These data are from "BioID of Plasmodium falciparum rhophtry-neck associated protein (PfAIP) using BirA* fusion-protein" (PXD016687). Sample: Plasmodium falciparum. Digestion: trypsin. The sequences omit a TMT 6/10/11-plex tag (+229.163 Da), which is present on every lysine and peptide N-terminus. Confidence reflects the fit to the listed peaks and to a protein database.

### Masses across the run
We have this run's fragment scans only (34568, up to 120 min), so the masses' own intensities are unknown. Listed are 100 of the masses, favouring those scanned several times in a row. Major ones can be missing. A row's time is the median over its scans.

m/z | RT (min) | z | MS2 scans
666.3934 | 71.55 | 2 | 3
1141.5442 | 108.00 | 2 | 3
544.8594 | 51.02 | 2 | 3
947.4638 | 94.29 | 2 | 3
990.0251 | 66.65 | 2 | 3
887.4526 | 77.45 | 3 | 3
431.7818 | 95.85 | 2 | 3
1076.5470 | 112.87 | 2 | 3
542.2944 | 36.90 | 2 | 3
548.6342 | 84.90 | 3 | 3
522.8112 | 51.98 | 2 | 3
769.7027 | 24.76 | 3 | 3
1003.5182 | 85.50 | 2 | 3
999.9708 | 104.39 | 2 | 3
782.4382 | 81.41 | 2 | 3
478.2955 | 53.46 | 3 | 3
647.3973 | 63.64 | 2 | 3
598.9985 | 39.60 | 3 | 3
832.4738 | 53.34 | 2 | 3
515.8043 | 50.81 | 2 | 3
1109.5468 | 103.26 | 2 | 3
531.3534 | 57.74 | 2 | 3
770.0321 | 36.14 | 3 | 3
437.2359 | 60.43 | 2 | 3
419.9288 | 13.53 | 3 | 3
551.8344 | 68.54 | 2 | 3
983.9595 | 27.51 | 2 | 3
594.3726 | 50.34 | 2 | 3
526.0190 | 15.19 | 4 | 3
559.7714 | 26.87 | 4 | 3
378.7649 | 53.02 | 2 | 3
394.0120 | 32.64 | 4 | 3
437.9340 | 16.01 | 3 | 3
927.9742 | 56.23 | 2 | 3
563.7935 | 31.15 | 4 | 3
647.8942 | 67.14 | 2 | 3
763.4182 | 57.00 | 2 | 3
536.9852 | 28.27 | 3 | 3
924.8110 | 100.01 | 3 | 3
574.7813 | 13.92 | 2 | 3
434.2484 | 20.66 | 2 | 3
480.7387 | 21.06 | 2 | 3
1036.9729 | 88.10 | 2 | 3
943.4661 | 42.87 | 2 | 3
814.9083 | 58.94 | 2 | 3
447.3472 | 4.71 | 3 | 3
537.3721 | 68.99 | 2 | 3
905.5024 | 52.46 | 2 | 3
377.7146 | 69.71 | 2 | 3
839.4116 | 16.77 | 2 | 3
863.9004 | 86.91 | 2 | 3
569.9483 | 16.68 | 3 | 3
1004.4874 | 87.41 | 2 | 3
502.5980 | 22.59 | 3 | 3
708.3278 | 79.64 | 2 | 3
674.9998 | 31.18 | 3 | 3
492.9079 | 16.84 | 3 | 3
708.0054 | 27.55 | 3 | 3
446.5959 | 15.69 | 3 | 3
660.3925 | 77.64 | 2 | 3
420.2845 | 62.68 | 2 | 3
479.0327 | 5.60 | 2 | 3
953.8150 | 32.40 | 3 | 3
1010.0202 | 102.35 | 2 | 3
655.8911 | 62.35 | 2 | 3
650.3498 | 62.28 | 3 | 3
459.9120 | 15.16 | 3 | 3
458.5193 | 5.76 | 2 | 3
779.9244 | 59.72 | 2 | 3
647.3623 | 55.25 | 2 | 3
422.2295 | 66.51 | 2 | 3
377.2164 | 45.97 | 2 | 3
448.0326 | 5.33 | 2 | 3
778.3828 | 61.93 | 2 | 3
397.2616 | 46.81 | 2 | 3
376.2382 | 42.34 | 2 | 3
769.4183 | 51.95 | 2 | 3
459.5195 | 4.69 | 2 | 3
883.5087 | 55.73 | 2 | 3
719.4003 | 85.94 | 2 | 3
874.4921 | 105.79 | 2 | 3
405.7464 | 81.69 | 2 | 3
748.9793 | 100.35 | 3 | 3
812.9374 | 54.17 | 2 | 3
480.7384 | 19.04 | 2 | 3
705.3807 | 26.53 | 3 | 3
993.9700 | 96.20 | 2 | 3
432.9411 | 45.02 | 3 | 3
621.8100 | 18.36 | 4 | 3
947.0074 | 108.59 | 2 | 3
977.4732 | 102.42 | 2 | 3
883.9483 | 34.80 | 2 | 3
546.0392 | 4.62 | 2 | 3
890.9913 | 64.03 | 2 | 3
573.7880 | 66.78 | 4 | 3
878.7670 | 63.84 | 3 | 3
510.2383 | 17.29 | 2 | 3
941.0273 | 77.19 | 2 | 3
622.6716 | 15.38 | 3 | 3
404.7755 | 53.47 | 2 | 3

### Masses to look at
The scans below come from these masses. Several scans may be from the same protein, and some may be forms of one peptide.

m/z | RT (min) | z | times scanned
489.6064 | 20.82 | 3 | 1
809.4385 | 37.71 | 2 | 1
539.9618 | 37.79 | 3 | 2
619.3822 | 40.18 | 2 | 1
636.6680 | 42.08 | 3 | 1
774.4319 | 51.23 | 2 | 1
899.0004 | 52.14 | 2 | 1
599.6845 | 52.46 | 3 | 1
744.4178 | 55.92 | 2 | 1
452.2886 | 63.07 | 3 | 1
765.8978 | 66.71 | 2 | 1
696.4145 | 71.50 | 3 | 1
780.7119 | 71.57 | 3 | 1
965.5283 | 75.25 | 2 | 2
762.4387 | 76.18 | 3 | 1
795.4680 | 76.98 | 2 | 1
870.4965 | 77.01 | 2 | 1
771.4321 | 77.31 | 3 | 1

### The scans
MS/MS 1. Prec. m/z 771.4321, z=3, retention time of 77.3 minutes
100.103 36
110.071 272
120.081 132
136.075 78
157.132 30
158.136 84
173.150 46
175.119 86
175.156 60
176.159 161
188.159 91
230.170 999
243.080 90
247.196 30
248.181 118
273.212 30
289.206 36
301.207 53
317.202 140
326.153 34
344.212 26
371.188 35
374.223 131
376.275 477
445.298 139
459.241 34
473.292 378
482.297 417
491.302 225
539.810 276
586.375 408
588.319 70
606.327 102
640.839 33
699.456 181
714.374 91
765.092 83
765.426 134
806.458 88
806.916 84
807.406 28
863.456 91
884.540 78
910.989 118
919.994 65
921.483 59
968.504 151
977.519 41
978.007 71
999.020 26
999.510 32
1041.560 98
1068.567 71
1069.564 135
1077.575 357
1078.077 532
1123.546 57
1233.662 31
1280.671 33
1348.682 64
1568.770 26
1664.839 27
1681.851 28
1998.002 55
Possible sequences:
* SGVIIANFSDDKN(deam)DK isolated at M+1: good
Assignments:
y1 376.275
y2 491.302
y3 606.327
y4++ 482.297
y5++ 539.810
y7 1280.671
y7++ 640.839
y8++ 714.374
y10++ 806.916
y11++ 863.456
y12++ 919.994
b1 317.202
b2 374.223
b3 473.292
b4 586.375
b5 699.456
b7 884.540
b10 1233.662
b11 1348.682
b13++ 910.989
b14++ 968.504
y3-H2O 588.319
a1 289.206
a3 445.298
prec-H2O+++ 765.092
prec-NH3+++ 765.426
immonium F 120.081
whole tag 230.170

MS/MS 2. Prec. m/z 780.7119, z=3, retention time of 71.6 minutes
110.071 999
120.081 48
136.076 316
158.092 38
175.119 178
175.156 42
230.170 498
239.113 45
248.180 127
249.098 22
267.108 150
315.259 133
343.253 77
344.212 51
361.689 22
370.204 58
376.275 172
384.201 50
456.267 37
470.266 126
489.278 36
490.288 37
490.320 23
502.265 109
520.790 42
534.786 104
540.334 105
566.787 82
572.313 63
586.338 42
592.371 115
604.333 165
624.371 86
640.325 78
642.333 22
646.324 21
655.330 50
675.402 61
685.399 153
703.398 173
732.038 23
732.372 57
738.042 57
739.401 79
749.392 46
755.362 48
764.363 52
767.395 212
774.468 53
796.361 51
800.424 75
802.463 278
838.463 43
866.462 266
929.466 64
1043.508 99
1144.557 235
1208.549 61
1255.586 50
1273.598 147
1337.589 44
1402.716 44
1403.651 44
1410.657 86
Possible sequences:
* IM(ox)NYVHETNEDIM(ox)SNLR: firm
Assignments:
y1 175.119
y4 489.278
y6 749.392
y10 1208.549
y11 1337.589
b1 343.253
b2 490.288
b3 604.333
b4 767.395
b5 866.462
b6++ 502.265
b7++ 566.787
b11++ 796.361
y1-NH3 158.092
y5-CH4SO 572.313
y6-CH4SO 685.399
y6-NH3 732.372
y7-CH4SO 800.424
y8-CH4SO 929.466
y9-CH4SO 1043.508
y10-CH4SO 1144.557
y11-CH4SO 1273.598
y12-CH4SO 1410.657
b3-CH4SO 540.334
b4-CH4SO 703.398
b5-CH4SO 802.463
a1 315.259
a4 739.401
a5 838.463
int HE-CO 239.113
int HE-H2O 249.098
int HE 267.108
immonium H 110.071
immonium Y 136.076
whole tag 230.170

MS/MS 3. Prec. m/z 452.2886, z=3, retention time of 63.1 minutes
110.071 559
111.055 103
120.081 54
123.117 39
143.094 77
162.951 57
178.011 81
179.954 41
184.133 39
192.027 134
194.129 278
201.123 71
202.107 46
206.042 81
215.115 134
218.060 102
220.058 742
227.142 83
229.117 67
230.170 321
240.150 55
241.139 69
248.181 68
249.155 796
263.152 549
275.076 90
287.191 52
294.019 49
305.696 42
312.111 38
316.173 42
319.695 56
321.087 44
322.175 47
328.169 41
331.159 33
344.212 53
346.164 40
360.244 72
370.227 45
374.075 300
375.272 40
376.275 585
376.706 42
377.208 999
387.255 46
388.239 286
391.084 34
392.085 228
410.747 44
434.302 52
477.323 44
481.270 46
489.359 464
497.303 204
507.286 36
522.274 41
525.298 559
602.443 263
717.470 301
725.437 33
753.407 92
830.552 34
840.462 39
Possible sequences:
* GTHLDLLK: firm
Assignments:
y1 376.275
y2 489.359
y3 602.443
y4 717.470
y5 830.552
b1 287.191
b2 388.239
b3 525.298
b3++ 263.152
b4++ 319.695
b5 753.407
b5++ 377.208
b2-H2O 370.227
b3-H2O 507.286
a2 360.244
a3 497.303
int LD-CO 201.123
int LD 229.117
immonium H 110.071
whole tag 230.170

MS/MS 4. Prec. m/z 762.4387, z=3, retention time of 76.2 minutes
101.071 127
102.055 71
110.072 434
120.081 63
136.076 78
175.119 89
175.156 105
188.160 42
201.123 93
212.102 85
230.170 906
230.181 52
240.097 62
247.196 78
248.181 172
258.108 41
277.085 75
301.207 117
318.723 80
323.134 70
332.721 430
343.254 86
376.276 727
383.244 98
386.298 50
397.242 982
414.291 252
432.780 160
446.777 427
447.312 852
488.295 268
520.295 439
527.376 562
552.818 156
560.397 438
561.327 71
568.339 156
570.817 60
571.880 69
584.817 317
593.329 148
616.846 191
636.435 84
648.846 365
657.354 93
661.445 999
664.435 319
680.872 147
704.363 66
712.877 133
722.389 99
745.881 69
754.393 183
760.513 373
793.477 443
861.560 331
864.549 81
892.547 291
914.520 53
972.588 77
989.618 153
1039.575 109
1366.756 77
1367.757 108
Possible sequences:
* AILHEVM(ox)EQQTVTIAK: firm
Assignments:
y1 376.276
y2 447.312
y3 560.397
y4 661.445
y5 760.513
y6 861.560
y7 989.618
b1 301.207
b2 414.291
b3 527.376
b4 664.435
b4++ 332.721
b5 793.477
b5++ 397.242
b6 892.547
b6++ 446.777
b7 1039.575
b7++ 520.295
b8++ 584.817
b9++ 648.846
b10++ 712.877
y7-NH3 972.588
b10-NH3++ 704.363
b11-H2O++ 754.393
a2 386.298
a4 636.435
a6 864.549
int TV 201.123
int EQ-H2O 240.097
int EQ 258.108
int M(ox)E 277.085
immonium Q 101.071
immonium E 102.055
immonium H 110.072
whole tag 230.170

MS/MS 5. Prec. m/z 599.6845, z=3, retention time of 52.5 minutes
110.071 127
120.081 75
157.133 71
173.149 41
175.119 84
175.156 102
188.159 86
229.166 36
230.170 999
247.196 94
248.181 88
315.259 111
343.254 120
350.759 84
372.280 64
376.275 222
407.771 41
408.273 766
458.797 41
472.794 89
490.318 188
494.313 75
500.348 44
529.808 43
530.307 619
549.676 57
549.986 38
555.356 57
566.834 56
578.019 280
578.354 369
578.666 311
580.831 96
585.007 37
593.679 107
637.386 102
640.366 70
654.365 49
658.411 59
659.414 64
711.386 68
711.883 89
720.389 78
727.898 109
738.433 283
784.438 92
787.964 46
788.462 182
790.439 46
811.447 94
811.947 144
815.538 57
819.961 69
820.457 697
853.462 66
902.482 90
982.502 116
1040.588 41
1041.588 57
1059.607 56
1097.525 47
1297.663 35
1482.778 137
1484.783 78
Possible sequences:
* IKDEDTFNK: firm
Assignments:
y1 376.275
y2 490.318
y3 637.386
y4 738.433
y5 853.462
y6 982.502
y7 1097.525
y8++ 727.898
b1 343.254
b2++ 350.759
b3 815.538
b3++ 408.273
b4++ 472.794
b5 1059.607
b5++ 530.307
b6++ 580.831
b7++ 654.365
b8++ 711.386
b5-H2O 1041.588
a1 315.259
prec-H2O+++ 593.679
immonium F 120.081
whole tag 230.170
b8++ isotope 711.883

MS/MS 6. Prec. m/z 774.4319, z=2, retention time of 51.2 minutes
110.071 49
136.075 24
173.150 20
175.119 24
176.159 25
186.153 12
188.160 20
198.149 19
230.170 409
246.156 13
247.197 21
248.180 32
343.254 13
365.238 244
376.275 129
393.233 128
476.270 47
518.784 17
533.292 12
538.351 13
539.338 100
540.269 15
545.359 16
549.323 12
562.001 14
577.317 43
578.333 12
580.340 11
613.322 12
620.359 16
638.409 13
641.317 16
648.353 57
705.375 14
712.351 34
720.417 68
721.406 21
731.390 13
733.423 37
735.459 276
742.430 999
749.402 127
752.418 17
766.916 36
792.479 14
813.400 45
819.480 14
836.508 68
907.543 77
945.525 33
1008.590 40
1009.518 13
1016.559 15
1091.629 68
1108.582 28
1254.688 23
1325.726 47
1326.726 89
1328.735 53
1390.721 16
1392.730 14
Possible sequences:
* YM(ox)TATPVYK: firm
Assignments:
y1 376.275
y2 539.338
y3 638.409
y4 735.459
y5 836.508
y6 907.543
y7 1008.590
b1 393.233
b2 540.269
b3 641.317
b4 712.351
b5 813.400
b7 1009.518
y5-NH3 819.480
y8-CH4SO 1091.629
b2-CH4SO 476.270
b3-CH4SO 577.317
b4-CH4SO 648.353
b5-CH4SO 749.402
b7-CH4SO 945.525
b8-CH4SO 1108.582
a1 365.238
a3 613.322
prec-CH4SO++ 742.430
immonium Y 136.075
whole tag 230.170

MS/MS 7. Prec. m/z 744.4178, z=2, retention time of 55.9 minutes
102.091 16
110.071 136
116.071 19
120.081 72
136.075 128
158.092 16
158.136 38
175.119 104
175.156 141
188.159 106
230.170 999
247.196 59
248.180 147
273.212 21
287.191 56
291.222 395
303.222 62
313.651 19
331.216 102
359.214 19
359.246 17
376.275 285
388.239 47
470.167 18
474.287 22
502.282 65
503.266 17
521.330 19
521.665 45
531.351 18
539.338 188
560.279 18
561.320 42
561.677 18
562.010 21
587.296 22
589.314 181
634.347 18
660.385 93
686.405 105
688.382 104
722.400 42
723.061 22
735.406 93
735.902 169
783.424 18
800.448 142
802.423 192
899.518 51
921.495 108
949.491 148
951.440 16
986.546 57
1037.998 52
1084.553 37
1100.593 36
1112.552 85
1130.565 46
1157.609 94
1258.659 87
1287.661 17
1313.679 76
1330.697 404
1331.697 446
Possible sequences:
* TGNSVNFYK: firm
Assignments:
y1 376.275
y2 539.338
y3 686.405
y4 800.448
y5 899.518
y6 986.546
y7 1100.593
y8 1157.609
b1 331.216
b2 388.239
b3 502.282
b4 589.314
b5 688.382
b6 802.423
b7 949.491
b8 1112.552
y1-NH3 359.246
y2-H2O 521.330
y4-NH3 783.424
a1 303.222
a3 474.287
a4 561.320
a5 660.385
a7 921.495
a8 1084.553
prec-H2O++ 735.406
prec-NH3++ 735.902
immonium F 120.081
immonium Y 136.075
whole tag 230.170

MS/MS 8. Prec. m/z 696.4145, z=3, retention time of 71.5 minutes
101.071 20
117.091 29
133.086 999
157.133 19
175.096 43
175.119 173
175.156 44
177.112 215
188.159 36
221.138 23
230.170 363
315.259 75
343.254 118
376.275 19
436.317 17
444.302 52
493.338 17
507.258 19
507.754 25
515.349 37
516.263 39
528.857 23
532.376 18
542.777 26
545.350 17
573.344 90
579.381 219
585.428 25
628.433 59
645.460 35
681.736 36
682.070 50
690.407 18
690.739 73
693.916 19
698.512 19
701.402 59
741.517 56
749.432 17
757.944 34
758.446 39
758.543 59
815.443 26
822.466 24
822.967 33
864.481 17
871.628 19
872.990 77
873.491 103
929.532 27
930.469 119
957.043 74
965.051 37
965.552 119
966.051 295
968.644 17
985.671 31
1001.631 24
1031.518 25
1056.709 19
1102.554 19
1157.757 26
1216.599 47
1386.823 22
Possible sequences:
* LTEQNDTANIILKR: firm
Assignments:
y1 175.119
y2 532.376
y3 645.460
y4 758.543
y5 871.628
y5++ 436.317
y6 985.671
y6++ 493.338
y7 1056.709
y7++ 528.857
y8 1157.757
y8++ 579.381
y10 1386.823
y10++ 693.916
y11++ 757.944
y12++ 822.466
y13++ 872.990
b1 343.254
b2 444.302
b3 573.344
b4 701.402
b5 815.443
b6 930.469
b7 1031.518
b8 1102.554
b9 1216.599
y2-NH3 515.349
y3-NH3 628.433
y4-NH3 741.517
y6-NH3 968.644
y11-NH3++ 749.432
y13-NH3++ 864.481
a1 315.259
a3 545.350
prec-H2O+++ 690.407
prec-NH3+++ 690.739
immonium Q 101.071
whole tag 230.170
y11++ isotope 758.446
y12++ isotope 822.967
y13++ isotope 873.491

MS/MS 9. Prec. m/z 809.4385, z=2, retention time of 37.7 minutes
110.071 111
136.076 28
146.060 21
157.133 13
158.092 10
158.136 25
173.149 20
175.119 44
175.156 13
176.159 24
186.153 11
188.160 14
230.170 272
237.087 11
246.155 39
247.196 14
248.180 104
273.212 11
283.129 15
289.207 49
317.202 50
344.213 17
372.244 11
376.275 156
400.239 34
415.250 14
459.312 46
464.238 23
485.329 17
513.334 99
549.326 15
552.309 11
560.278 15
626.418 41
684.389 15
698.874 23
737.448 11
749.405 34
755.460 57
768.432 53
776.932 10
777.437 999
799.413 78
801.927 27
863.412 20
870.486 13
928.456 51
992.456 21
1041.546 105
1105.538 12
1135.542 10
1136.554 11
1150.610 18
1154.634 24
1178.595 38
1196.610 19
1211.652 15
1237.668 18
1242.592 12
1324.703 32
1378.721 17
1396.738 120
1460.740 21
Possible sequences:
* SM(ox)IGNDELHK: firm
Assignments:
y1 376.275
y2 513.334
y3 626.418
y4 755.460
y5 870.486
y7 1041.546
y8 1154.634
b1 317.202
b2 464.238
b6 863.412
b7 992.456
b8 1105.538
b9 1242.592
y4-H2O 737.448
y9-CH4SO 1237.668
b2-CH4SO 400.239
b5-CH4SO 684.389
b6-CH4SO 799.413
b7-CH4SO 928.456
b9-CH4SO 1178.595
a1 289.207
a3 549.326
prec-CH4SO++ 777.437
immonium H 110.071
whole tag 230.170

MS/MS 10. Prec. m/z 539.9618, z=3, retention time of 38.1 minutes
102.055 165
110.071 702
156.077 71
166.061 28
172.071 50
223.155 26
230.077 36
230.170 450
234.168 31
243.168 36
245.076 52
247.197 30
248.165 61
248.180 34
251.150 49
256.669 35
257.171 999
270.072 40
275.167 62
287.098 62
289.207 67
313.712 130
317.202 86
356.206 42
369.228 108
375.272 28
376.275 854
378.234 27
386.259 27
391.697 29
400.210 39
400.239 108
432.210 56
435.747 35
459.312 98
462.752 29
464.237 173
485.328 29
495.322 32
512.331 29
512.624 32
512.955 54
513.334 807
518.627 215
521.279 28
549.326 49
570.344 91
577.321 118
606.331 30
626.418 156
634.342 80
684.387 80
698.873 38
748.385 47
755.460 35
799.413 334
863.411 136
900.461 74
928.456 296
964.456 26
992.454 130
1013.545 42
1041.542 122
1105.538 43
The same neutral mass as scan 9, at another charge and at about the same time. The peaks in common include that scan's b6, b7, b8, y1, y2, y3, y4 and y7.
Possible sequences:
* SM(ox)IGNDELHK: firm
Assignments:
y1 376.275
y2 513.334
y2++ 257.171
y3 626.418
y3++ 313.712
y4 755.460
y4++ 378.234
y5++ 435.747
y7 1041.542
y7++ 521.279
b1 317.202
b2 464.237
b3 577.321
b4 634.342
b5 748.385
b6 863.411
b7 992.454
b8 1105.538
y2-H2O 495.322
y4-H2O++ 369.228
b2-CH4SO 400.239
b4-CH4SO 570.344
b5-CH4SO 684.387
b6-CH4SO 799.413
b7-CH4SO 928.456
a1 289.207
a3 549.326
a7 964.456
prec-CH4SO+++ 518.627
int GN 172.071
int LH-CO 223.155
int ND 230.077
int DE 245.076
int LH 251.150
int GND 287.098
immonium E 102.055
immonium H 110.071
whole tag 230.170

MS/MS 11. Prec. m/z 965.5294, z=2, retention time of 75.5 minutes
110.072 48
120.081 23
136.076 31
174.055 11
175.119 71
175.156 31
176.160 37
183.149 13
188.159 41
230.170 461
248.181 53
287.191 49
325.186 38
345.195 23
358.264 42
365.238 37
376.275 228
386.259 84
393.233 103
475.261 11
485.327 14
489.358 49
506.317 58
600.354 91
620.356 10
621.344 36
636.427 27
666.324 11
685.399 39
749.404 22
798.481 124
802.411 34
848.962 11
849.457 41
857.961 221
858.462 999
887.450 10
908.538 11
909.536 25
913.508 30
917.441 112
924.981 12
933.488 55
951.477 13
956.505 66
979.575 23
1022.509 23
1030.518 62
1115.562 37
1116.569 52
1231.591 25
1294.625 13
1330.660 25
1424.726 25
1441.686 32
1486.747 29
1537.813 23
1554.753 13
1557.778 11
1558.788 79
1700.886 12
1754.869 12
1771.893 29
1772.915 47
Possible sequences:
* YLN(deam)QSN(deam)AGSQFIK: tentative
* YLNQ(deam)SN(deam)AGSQFIK: speculative
The site of the modification is ambiguous.
Assignments (first sequence):
y1 376.275
y2 489.358
y3 636.427
y6 908.538
y7 979.575
y11 1424.726
y12 1537.813
b1 393.233
b2 506.317
b3 621.344
b4 749.404
b7 1022.509
b10 1294.625
b11 1441.686
b12 1554.753
y1-H2O 358.264
a1 365.238
prec-H2O++ 956.505
immonium F 120.081
immonium Y 136.076
whole tag 230.170

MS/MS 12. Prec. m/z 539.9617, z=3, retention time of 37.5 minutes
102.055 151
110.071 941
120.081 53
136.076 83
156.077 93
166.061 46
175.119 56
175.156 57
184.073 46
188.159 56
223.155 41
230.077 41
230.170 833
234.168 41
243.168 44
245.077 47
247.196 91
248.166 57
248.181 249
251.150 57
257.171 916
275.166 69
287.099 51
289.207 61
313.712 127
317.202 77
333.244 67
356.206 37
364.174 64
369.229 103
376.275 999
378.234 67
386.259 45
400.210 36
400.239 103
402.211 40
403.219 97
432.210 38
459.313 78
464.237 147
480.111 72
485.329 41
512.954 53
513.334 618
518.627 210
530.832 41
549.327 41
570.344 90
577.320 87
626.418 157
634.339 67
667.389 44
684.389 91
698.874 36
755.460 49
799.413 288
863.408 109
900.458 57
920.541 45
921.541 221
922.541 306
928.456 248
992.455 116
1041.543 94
The same precursor as scan 10. Recurring here: that scan's y1, y2, y2++, y3, y3++, y4, y4++ and y7.
Possible sequences:
* SM(ox)IGNDELHK: firm
Assignments:
y1 376.275
y2 513.334
y2++ 257.171
y3 626.418
y3++ 313.712
y4 755.460
y4++ 378.234
y7 1041.543
b1 317.202
b2 464.237
b3 577.320
b4 634.339
b6 863.408
b7 992.455
y4-H2O++ 369.229
b2-CH4SO 400.239
b4-CH4SO 570.344
b5-CH4SO 684.389
b6-CH4SO 799.413
b7-CH4SO 928.456
a1 289.207
a3 549.327
prec-CH4SO+++ 518.627
int LH-CO 223.155
int ND 230.077
int DE 245.077
int LH 251.150
int GND 287.099
immonium E 102.055
immonium H 110.071
whole tag 230.170

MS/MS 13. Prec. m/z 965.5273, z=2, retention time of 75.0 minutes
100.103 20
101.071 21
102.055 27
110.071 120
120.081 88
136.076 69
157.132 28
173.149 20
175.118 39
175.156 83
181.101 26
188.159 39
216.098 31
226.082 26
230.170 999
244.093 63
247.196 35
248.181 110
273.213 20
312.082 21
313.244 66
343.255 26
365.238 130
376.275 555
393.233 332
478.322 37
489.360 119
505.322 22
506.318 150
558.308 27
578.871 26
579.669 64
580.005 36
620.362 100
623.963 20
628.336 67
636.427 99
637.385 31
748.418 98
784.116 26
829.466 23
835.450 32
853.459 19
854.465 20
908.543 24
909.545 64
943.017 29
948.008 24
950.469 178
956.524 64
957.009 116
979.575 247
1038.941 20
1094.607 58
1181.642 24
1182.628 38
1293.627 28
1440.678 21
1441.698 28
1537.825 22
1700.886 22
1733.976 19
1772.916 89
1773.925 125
Possible sequences:
* YLNQSN(deam)AGSQFIK isolated at M+1: good
Assignments:
y1 376.275
y2 489.360
y3 636.427
y6 908.543
y7 979.575
y8 1094.607
y9 1181.642
b1 393.233
b2 506.318
b3 620.362
b4 748.418
b5 835.450
b6 950.469
b10 1293.627
a1 365.238
a2 478.322
int QS 216.098
int N(deam)AG 244.093
immonium Q 101.071
immonium F 120.081
immonium Y 136.076
whole tag 230.170
y6 isotope 909.545

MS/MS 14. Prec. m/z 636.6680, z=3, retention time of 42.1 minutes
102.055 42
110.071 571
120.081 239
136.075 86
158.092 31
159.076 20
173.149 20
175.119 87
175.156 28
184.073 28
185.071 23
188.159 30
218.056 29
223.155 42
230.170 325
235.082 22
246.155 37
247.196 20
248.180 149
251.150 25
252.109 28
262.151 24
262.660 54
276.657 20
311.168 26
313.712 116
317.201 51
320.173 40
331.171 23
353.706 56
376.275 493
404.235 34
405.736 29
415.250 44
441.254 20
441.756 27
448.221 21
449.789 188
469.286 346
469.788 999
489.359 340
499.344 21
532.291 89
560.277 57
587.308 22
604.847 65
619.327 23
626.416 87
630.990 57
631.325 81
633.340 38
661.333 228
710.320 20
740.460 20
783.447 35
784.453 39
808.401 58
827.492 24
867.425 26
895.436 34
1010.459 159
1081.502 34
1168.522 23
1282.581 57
Possible sequences:
* SSQEFSDASNHIK: firm
Assignments:
y1 376.275
y2 489.359
y3 626.416
y3++ 313.712
y4 740.460
y5 827.492
b1 317.201
b2 404.235
b3 532.291
b4 661.333
b5 808.401
b6 895.436
b7 1010.459
b8 1081.502
b9 1168.522
b10 1282.581
b11++ 710.320
y5-NH3++ 405.736
y6-NH3++ 441.254
a4 633.340
prec-NH3+++ 630.990
int AS 159.076
int HI-CO 223.155
int HI 251.150
int NH 252.109
immonium E 102.055
immonium H 110.071
immonium F 120.081
whole tag 230.170
prec-NH3+++ isotope 631.325

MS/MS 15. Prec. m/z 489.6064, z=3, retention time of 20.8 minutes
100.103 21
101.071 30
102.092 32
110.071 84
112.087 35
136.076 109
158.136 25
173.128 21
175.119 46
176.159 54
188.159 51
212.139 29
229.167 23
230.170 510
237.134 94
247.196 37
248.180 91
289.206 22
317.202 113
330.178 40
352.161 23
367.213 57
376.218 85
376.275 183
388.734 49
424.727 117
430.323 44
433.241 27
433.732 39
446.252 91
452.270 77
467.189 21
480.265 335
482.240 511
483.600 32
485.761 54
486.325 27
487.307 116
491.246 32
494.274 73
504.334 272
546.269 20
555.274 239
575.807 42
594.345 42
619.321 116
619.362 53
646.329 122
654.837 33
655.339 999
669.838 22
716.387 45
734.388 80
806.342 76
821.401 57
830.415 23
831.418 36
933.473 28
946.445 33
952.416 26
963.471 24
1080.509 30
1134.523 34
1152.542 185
Possible sequences:
* SYPRDDQK: firm
Assignments:
y1 376.275
y2 504.334
y3 619.362
y4 734.388
y6++ 494.274
y7++ 575.807
b1 317.202
b2 480.265
b4++ 367.213
b5++ 424.727
b6 963.471
b6++ 482.240
b7++ 546.269
y2-H2O 486.325
y2-NH3 487.307
y6-NH3++ 485.761
b4-NH3 716.387
b5-NH3 831.418
b6-NH3 946.445
a1 289.206
a2 452.270
prec-H2O+++ 483.600
immonium Q 101.071
immonium R-NH3 112.087
immonium Y 136.076
whole tag 230.170

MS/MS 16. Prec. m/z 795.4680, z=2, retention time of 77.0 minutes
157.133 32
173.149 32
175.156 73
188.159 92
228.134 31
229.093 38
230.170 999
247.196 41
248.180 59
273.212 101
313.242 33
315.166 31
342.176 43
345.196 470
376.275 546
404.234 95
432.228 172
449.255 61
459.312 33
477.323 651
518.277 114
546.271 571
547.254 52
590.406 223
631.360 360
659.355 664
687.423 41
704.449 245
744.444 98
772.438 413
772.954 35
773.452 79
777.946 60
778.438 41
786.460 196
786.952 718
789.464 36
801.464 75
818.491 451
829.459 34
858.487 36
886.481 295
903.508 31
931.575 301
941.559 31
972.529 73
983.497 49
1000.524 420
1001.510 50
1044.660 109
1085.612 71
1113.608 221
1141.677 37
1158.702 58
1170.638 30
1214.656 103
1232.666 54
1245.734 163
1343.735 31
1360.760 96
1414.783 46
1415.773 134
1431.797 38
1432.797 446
Possible sequences:
* DSNLLNNITK: firm
Assignments:
y1 376.275
y2 477.323
y3 590.406
y4 704.449
y5 818.491
y6 931.575
y7 1044.660
y8 1158.702
y9 1245.734
b1 345.196
b2 432.228
b3 546.271
b4 659.355
b5 772.438
b6 886.481
b7 1000.524
b8 1113.608
b9 1214.656
y2-H2O 459.312
y4-NH3 687.423
y5-NH3 801.464
y8-NH3 1141.677
b7-NH3 983.497
a2 404.234
a3 518.277
a4 631.360
a5 744.444
a6 858.487
a7 972.529
a8 1085.612
prec-H2O++ 786.460
prec-NH3++ 786.952
int NL 228.134
int NN 229.093
int SNL 315.166
int LNN 342.176
whole tag 230.170

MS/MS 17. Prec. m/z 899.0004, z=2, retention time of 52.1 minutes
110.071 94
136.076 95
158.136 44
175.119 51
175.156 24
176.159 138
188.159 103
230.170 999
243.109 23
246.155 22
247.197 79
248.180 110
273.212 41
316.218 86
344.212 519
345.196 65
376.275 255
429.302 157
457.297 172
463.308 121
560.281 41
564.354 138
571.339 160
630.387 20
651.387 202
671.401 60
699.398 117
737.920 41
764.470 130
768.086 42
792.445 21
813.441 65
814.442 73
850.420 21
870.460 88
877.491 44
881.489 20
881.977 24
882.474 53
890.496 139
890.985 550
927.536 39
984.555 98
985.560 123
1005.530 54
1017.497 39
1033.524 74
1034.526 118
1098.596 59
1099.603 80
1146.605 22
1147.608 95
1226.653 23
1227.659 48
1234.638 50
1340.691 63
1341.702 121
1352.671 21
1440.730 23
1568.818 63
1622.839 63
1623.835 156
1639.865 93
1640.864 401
Possible sequences:
* NINQNGYLSTSK: firm
Assignments:
y1 376.275
y2 463.308
y3 564.354
y4 651.387
y5 764.470
y6 927.536
y7 984.555
y8 1098.596
y9 1226.653
y10 1340.691
b1 344.212
b2 457.297
b3 571.339
b4 699.398
b5 813.441
b6 870.460
b7 1033.524
b8 1146.605
a1 316.218
a2 429.302
a4 671.401
a7 1005.530
immonium Y 136.076
whole tag 230.170
y8 isotope 1099.603

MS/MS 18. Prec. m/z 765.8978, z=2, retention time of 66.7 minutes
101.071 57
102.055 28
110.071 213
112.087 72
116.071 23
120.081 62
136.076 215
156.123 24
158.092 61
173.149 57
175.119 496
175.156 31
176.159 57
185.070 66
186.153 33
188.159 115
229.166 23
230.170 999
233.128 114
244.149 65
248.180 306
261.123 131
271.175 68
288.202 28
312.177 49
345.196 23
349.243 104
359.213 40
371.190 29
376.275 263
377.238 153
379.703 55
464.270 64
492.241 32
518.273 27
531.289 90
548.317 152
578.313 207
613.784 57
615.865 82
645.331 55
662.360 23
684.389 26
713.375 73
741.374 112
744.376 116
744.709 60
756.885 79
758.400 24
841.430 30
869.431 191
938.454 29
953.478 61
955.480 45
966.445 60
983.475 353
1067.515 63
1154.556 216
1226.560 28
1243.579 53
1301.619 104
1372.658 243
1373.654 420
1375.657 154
Possible sequences:
* FSNYQNPYIR: firm
Assignments:
y1 175.119
y2 288.202
y4 548.317
y5 662.360
y7 953.478
y8 1067.515
y9 1154.556
b1 377.238
b2 464.270
b3 578.313
b4 741.374
b5 869.431
b6 983.475
y1-NH3 158.092
y2-NH3 271.175
y4-NH3 531.289
y5-NH3 645.331
b6-NH3 966.445
b8-NH3 1226.560
a1 349.243
a4 713.375
a6 955.480
prec-H2O++ 756.885
int PY-CO 233.128
int PY 261.123
immonium Q 101.071
immonium R-NH3 112.087
immonium F 120.081
immonium Y 136.076
whole tag 230.170

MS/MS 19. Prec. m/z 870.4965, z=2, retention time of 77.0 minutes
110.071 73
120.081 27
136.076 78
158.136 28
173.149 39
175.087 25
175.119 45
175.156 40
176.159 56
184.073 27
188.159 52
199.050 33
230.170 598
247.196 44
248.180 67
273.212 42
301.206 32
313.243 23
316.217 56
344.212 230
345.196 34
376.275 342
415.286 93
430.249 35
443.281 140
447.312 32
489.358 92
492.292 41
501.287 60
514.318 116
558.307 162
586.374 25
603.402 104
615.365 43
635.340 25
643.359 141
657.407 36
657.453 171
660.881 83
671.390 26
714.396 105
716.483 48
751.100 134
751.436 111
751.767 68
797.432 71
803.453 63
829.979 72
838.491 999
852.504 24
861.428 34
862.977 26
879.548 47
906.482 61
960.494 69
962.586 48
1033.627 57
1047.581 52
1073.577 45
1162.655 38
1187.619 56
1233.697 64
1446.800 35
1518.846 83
Possible sequences:
* NVAEAM(ox)YLNIK: firm
Assignments:
y1 376.275
y2 489.358
y3 603.402
y4 716.483
y5 879.548
b1 344.212
b2 443.281
b3 514.318
b4 643.359
b5 714.396
b6 861.428
y3-NH3 586.374
y6-CH4SO 962.586
y7-CH4SO 1033.627
y9-CH4SO 1233.697
b6-CH4SO 797.432
b7-CH4SO 960.494
b8-CH4SO 1073.577
b9-CH4SO 1187.619
a1 316.217
a2 415.286
a4 615.365
prec-CH4SO++ 838.491
immonium Y 136.076
whole tag 230.170

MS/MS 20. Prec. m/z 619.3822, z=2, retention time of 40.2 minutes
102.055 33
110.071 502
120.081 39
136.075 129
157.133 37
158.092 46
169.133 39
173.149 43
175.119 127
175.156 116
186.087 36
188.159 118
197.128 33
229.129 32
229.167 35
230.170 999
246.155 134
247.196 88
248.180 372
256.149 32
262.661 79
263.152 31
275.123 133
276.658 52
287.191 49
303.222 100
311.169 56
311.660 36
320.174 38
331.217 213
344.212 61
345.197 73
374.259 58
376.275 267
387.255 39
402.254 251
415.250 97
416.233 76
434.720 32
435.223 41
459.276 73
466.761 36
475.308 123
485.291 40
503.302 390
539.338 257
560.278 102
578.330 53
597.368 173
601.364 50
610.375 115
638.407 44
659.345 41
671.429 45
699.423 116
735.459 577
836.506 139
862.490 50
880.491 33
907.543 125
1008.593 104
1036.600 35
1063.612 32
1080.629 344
Compared with scan 6, the neutral mass is about 310.10 Da lighter. The peaks in common include scan 6's y1, y2, y3, y4, y5 and y6. Moved by the same mass: scan 6's b3 to 331.217 (b1 here), b4 to 402.254 (b2 here), b5 to 503.302 (b3 here), b7 to 699.423 (b5 here).
Possible sequences:
* TATPVYK: firm
Assignments:
y1 376.275
y2 539.338
y3 638.407
y4 735.459
y5 836.506
y6 907.543
b1 331.217
b2 402.254
b3 503.302
b5 699.423
b6 862.490
b3-H2O 485.291
a1 303.222
a2 374.259
a3 475.308
a5 671.429
prec-H2O++ 610.375
immonium Y 136.075
whole tag 230.170

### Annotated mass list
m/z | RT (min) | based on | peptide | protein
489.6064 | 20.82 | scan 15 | SYPRDDQK | Dolichyl-phosphate-mannose--protein mannosyltransferase, putative (Q8IJT8)
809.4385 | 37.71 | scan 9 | SM(ox)IGNDELHK | CLAG3.1 (or a close relative)
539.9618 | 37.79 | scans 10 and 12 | SM(ox)IGNDELHK | CLAG3.1 (or a close relative)
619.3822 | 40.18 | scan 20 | TATPVYK | CLAG3.1 (or a close relative)
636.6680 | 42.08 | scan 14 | SSQEFSDASNHIK | pfmdr2
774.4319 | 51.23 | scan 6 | YM(ox)TATPVYK | CLAG3.1 (or a close relative)
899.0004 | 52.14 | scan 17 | NINQNGYLSTSK | Dolichyl-phosphate-mannose--protein mannosyltransferase, putative (Q8IJT8)
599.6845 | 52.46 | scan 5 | IKDEDTFNK | CLAG3.1 (or a close relative)
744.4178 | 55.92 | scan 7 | TGNSVNFYK | CLAG3.1 (or a close relative)
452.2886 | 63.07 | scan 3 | GTHLDLLK | pfmdr2
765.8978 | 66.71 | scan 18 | FSNYQNPYIR | CLAG3.1 (or a close relative)
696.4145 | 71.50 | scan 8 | LTEQNDTANIILKR | mcm4
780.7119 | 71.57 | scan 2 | IM(ox)NYVHETNEDIM(ox)SNLR | CLAG3.1
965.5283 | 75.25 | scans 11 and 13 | YLNQSN(deam)AGSQFIK isolated at M+1 | mcm4
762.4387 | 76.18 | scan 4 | AILHEVM(ox)EQQTVTIAK | mcm4
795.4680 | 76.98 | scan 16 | DSNLLNNITK | CLAG3.1 (or a close relative)
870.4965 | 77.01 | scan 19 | NVAEAM(ox)YLNIK | CLAG3.1 (or a close relative)
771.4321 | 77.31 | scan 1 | SGVIIANFSDDKN(deam)DK isolated at M+1 | Dolichyl-phosphate-mannose--protein mannosyltransferase, putative (Q8IJT8)

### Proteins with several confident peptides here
- Scans 1, 15 and 17: 3 peptides of Dolichyl-phosphate-mannose--protein mannosyltransferase, putative (PF3D7_1010700, Q8IJT8). These scans cover residues 154-165, 191-198 and 203-217 of its 223 residues.
- Scans 2, 5, 6, 7, 9, 10, 12, 16, 18, 19 and 20: 9 peptides of Cytoadherence-linked asexual protein 3.1 (CLAG3.1, O77310). These scans cover residues 61-70, 532-541, 621-638, 738-747, 833-841, 855-863 and 1296-1312 of its 1417 residues. 8 of the peptides could also come from a close relative.
- Scans 3 and 14: 2 peptides of Pfmdr2 protein (pfmdr2, Q25693). These scans cover residues 904-911 and 972-984 of its 1025 residues.
- Scans 4, 8, 11 and 13: 3 peptides of DNA helicase (mcm4, Q9GR06). These scans cover residues 64-76, 465-478 and 641-656 of its 1005 residues.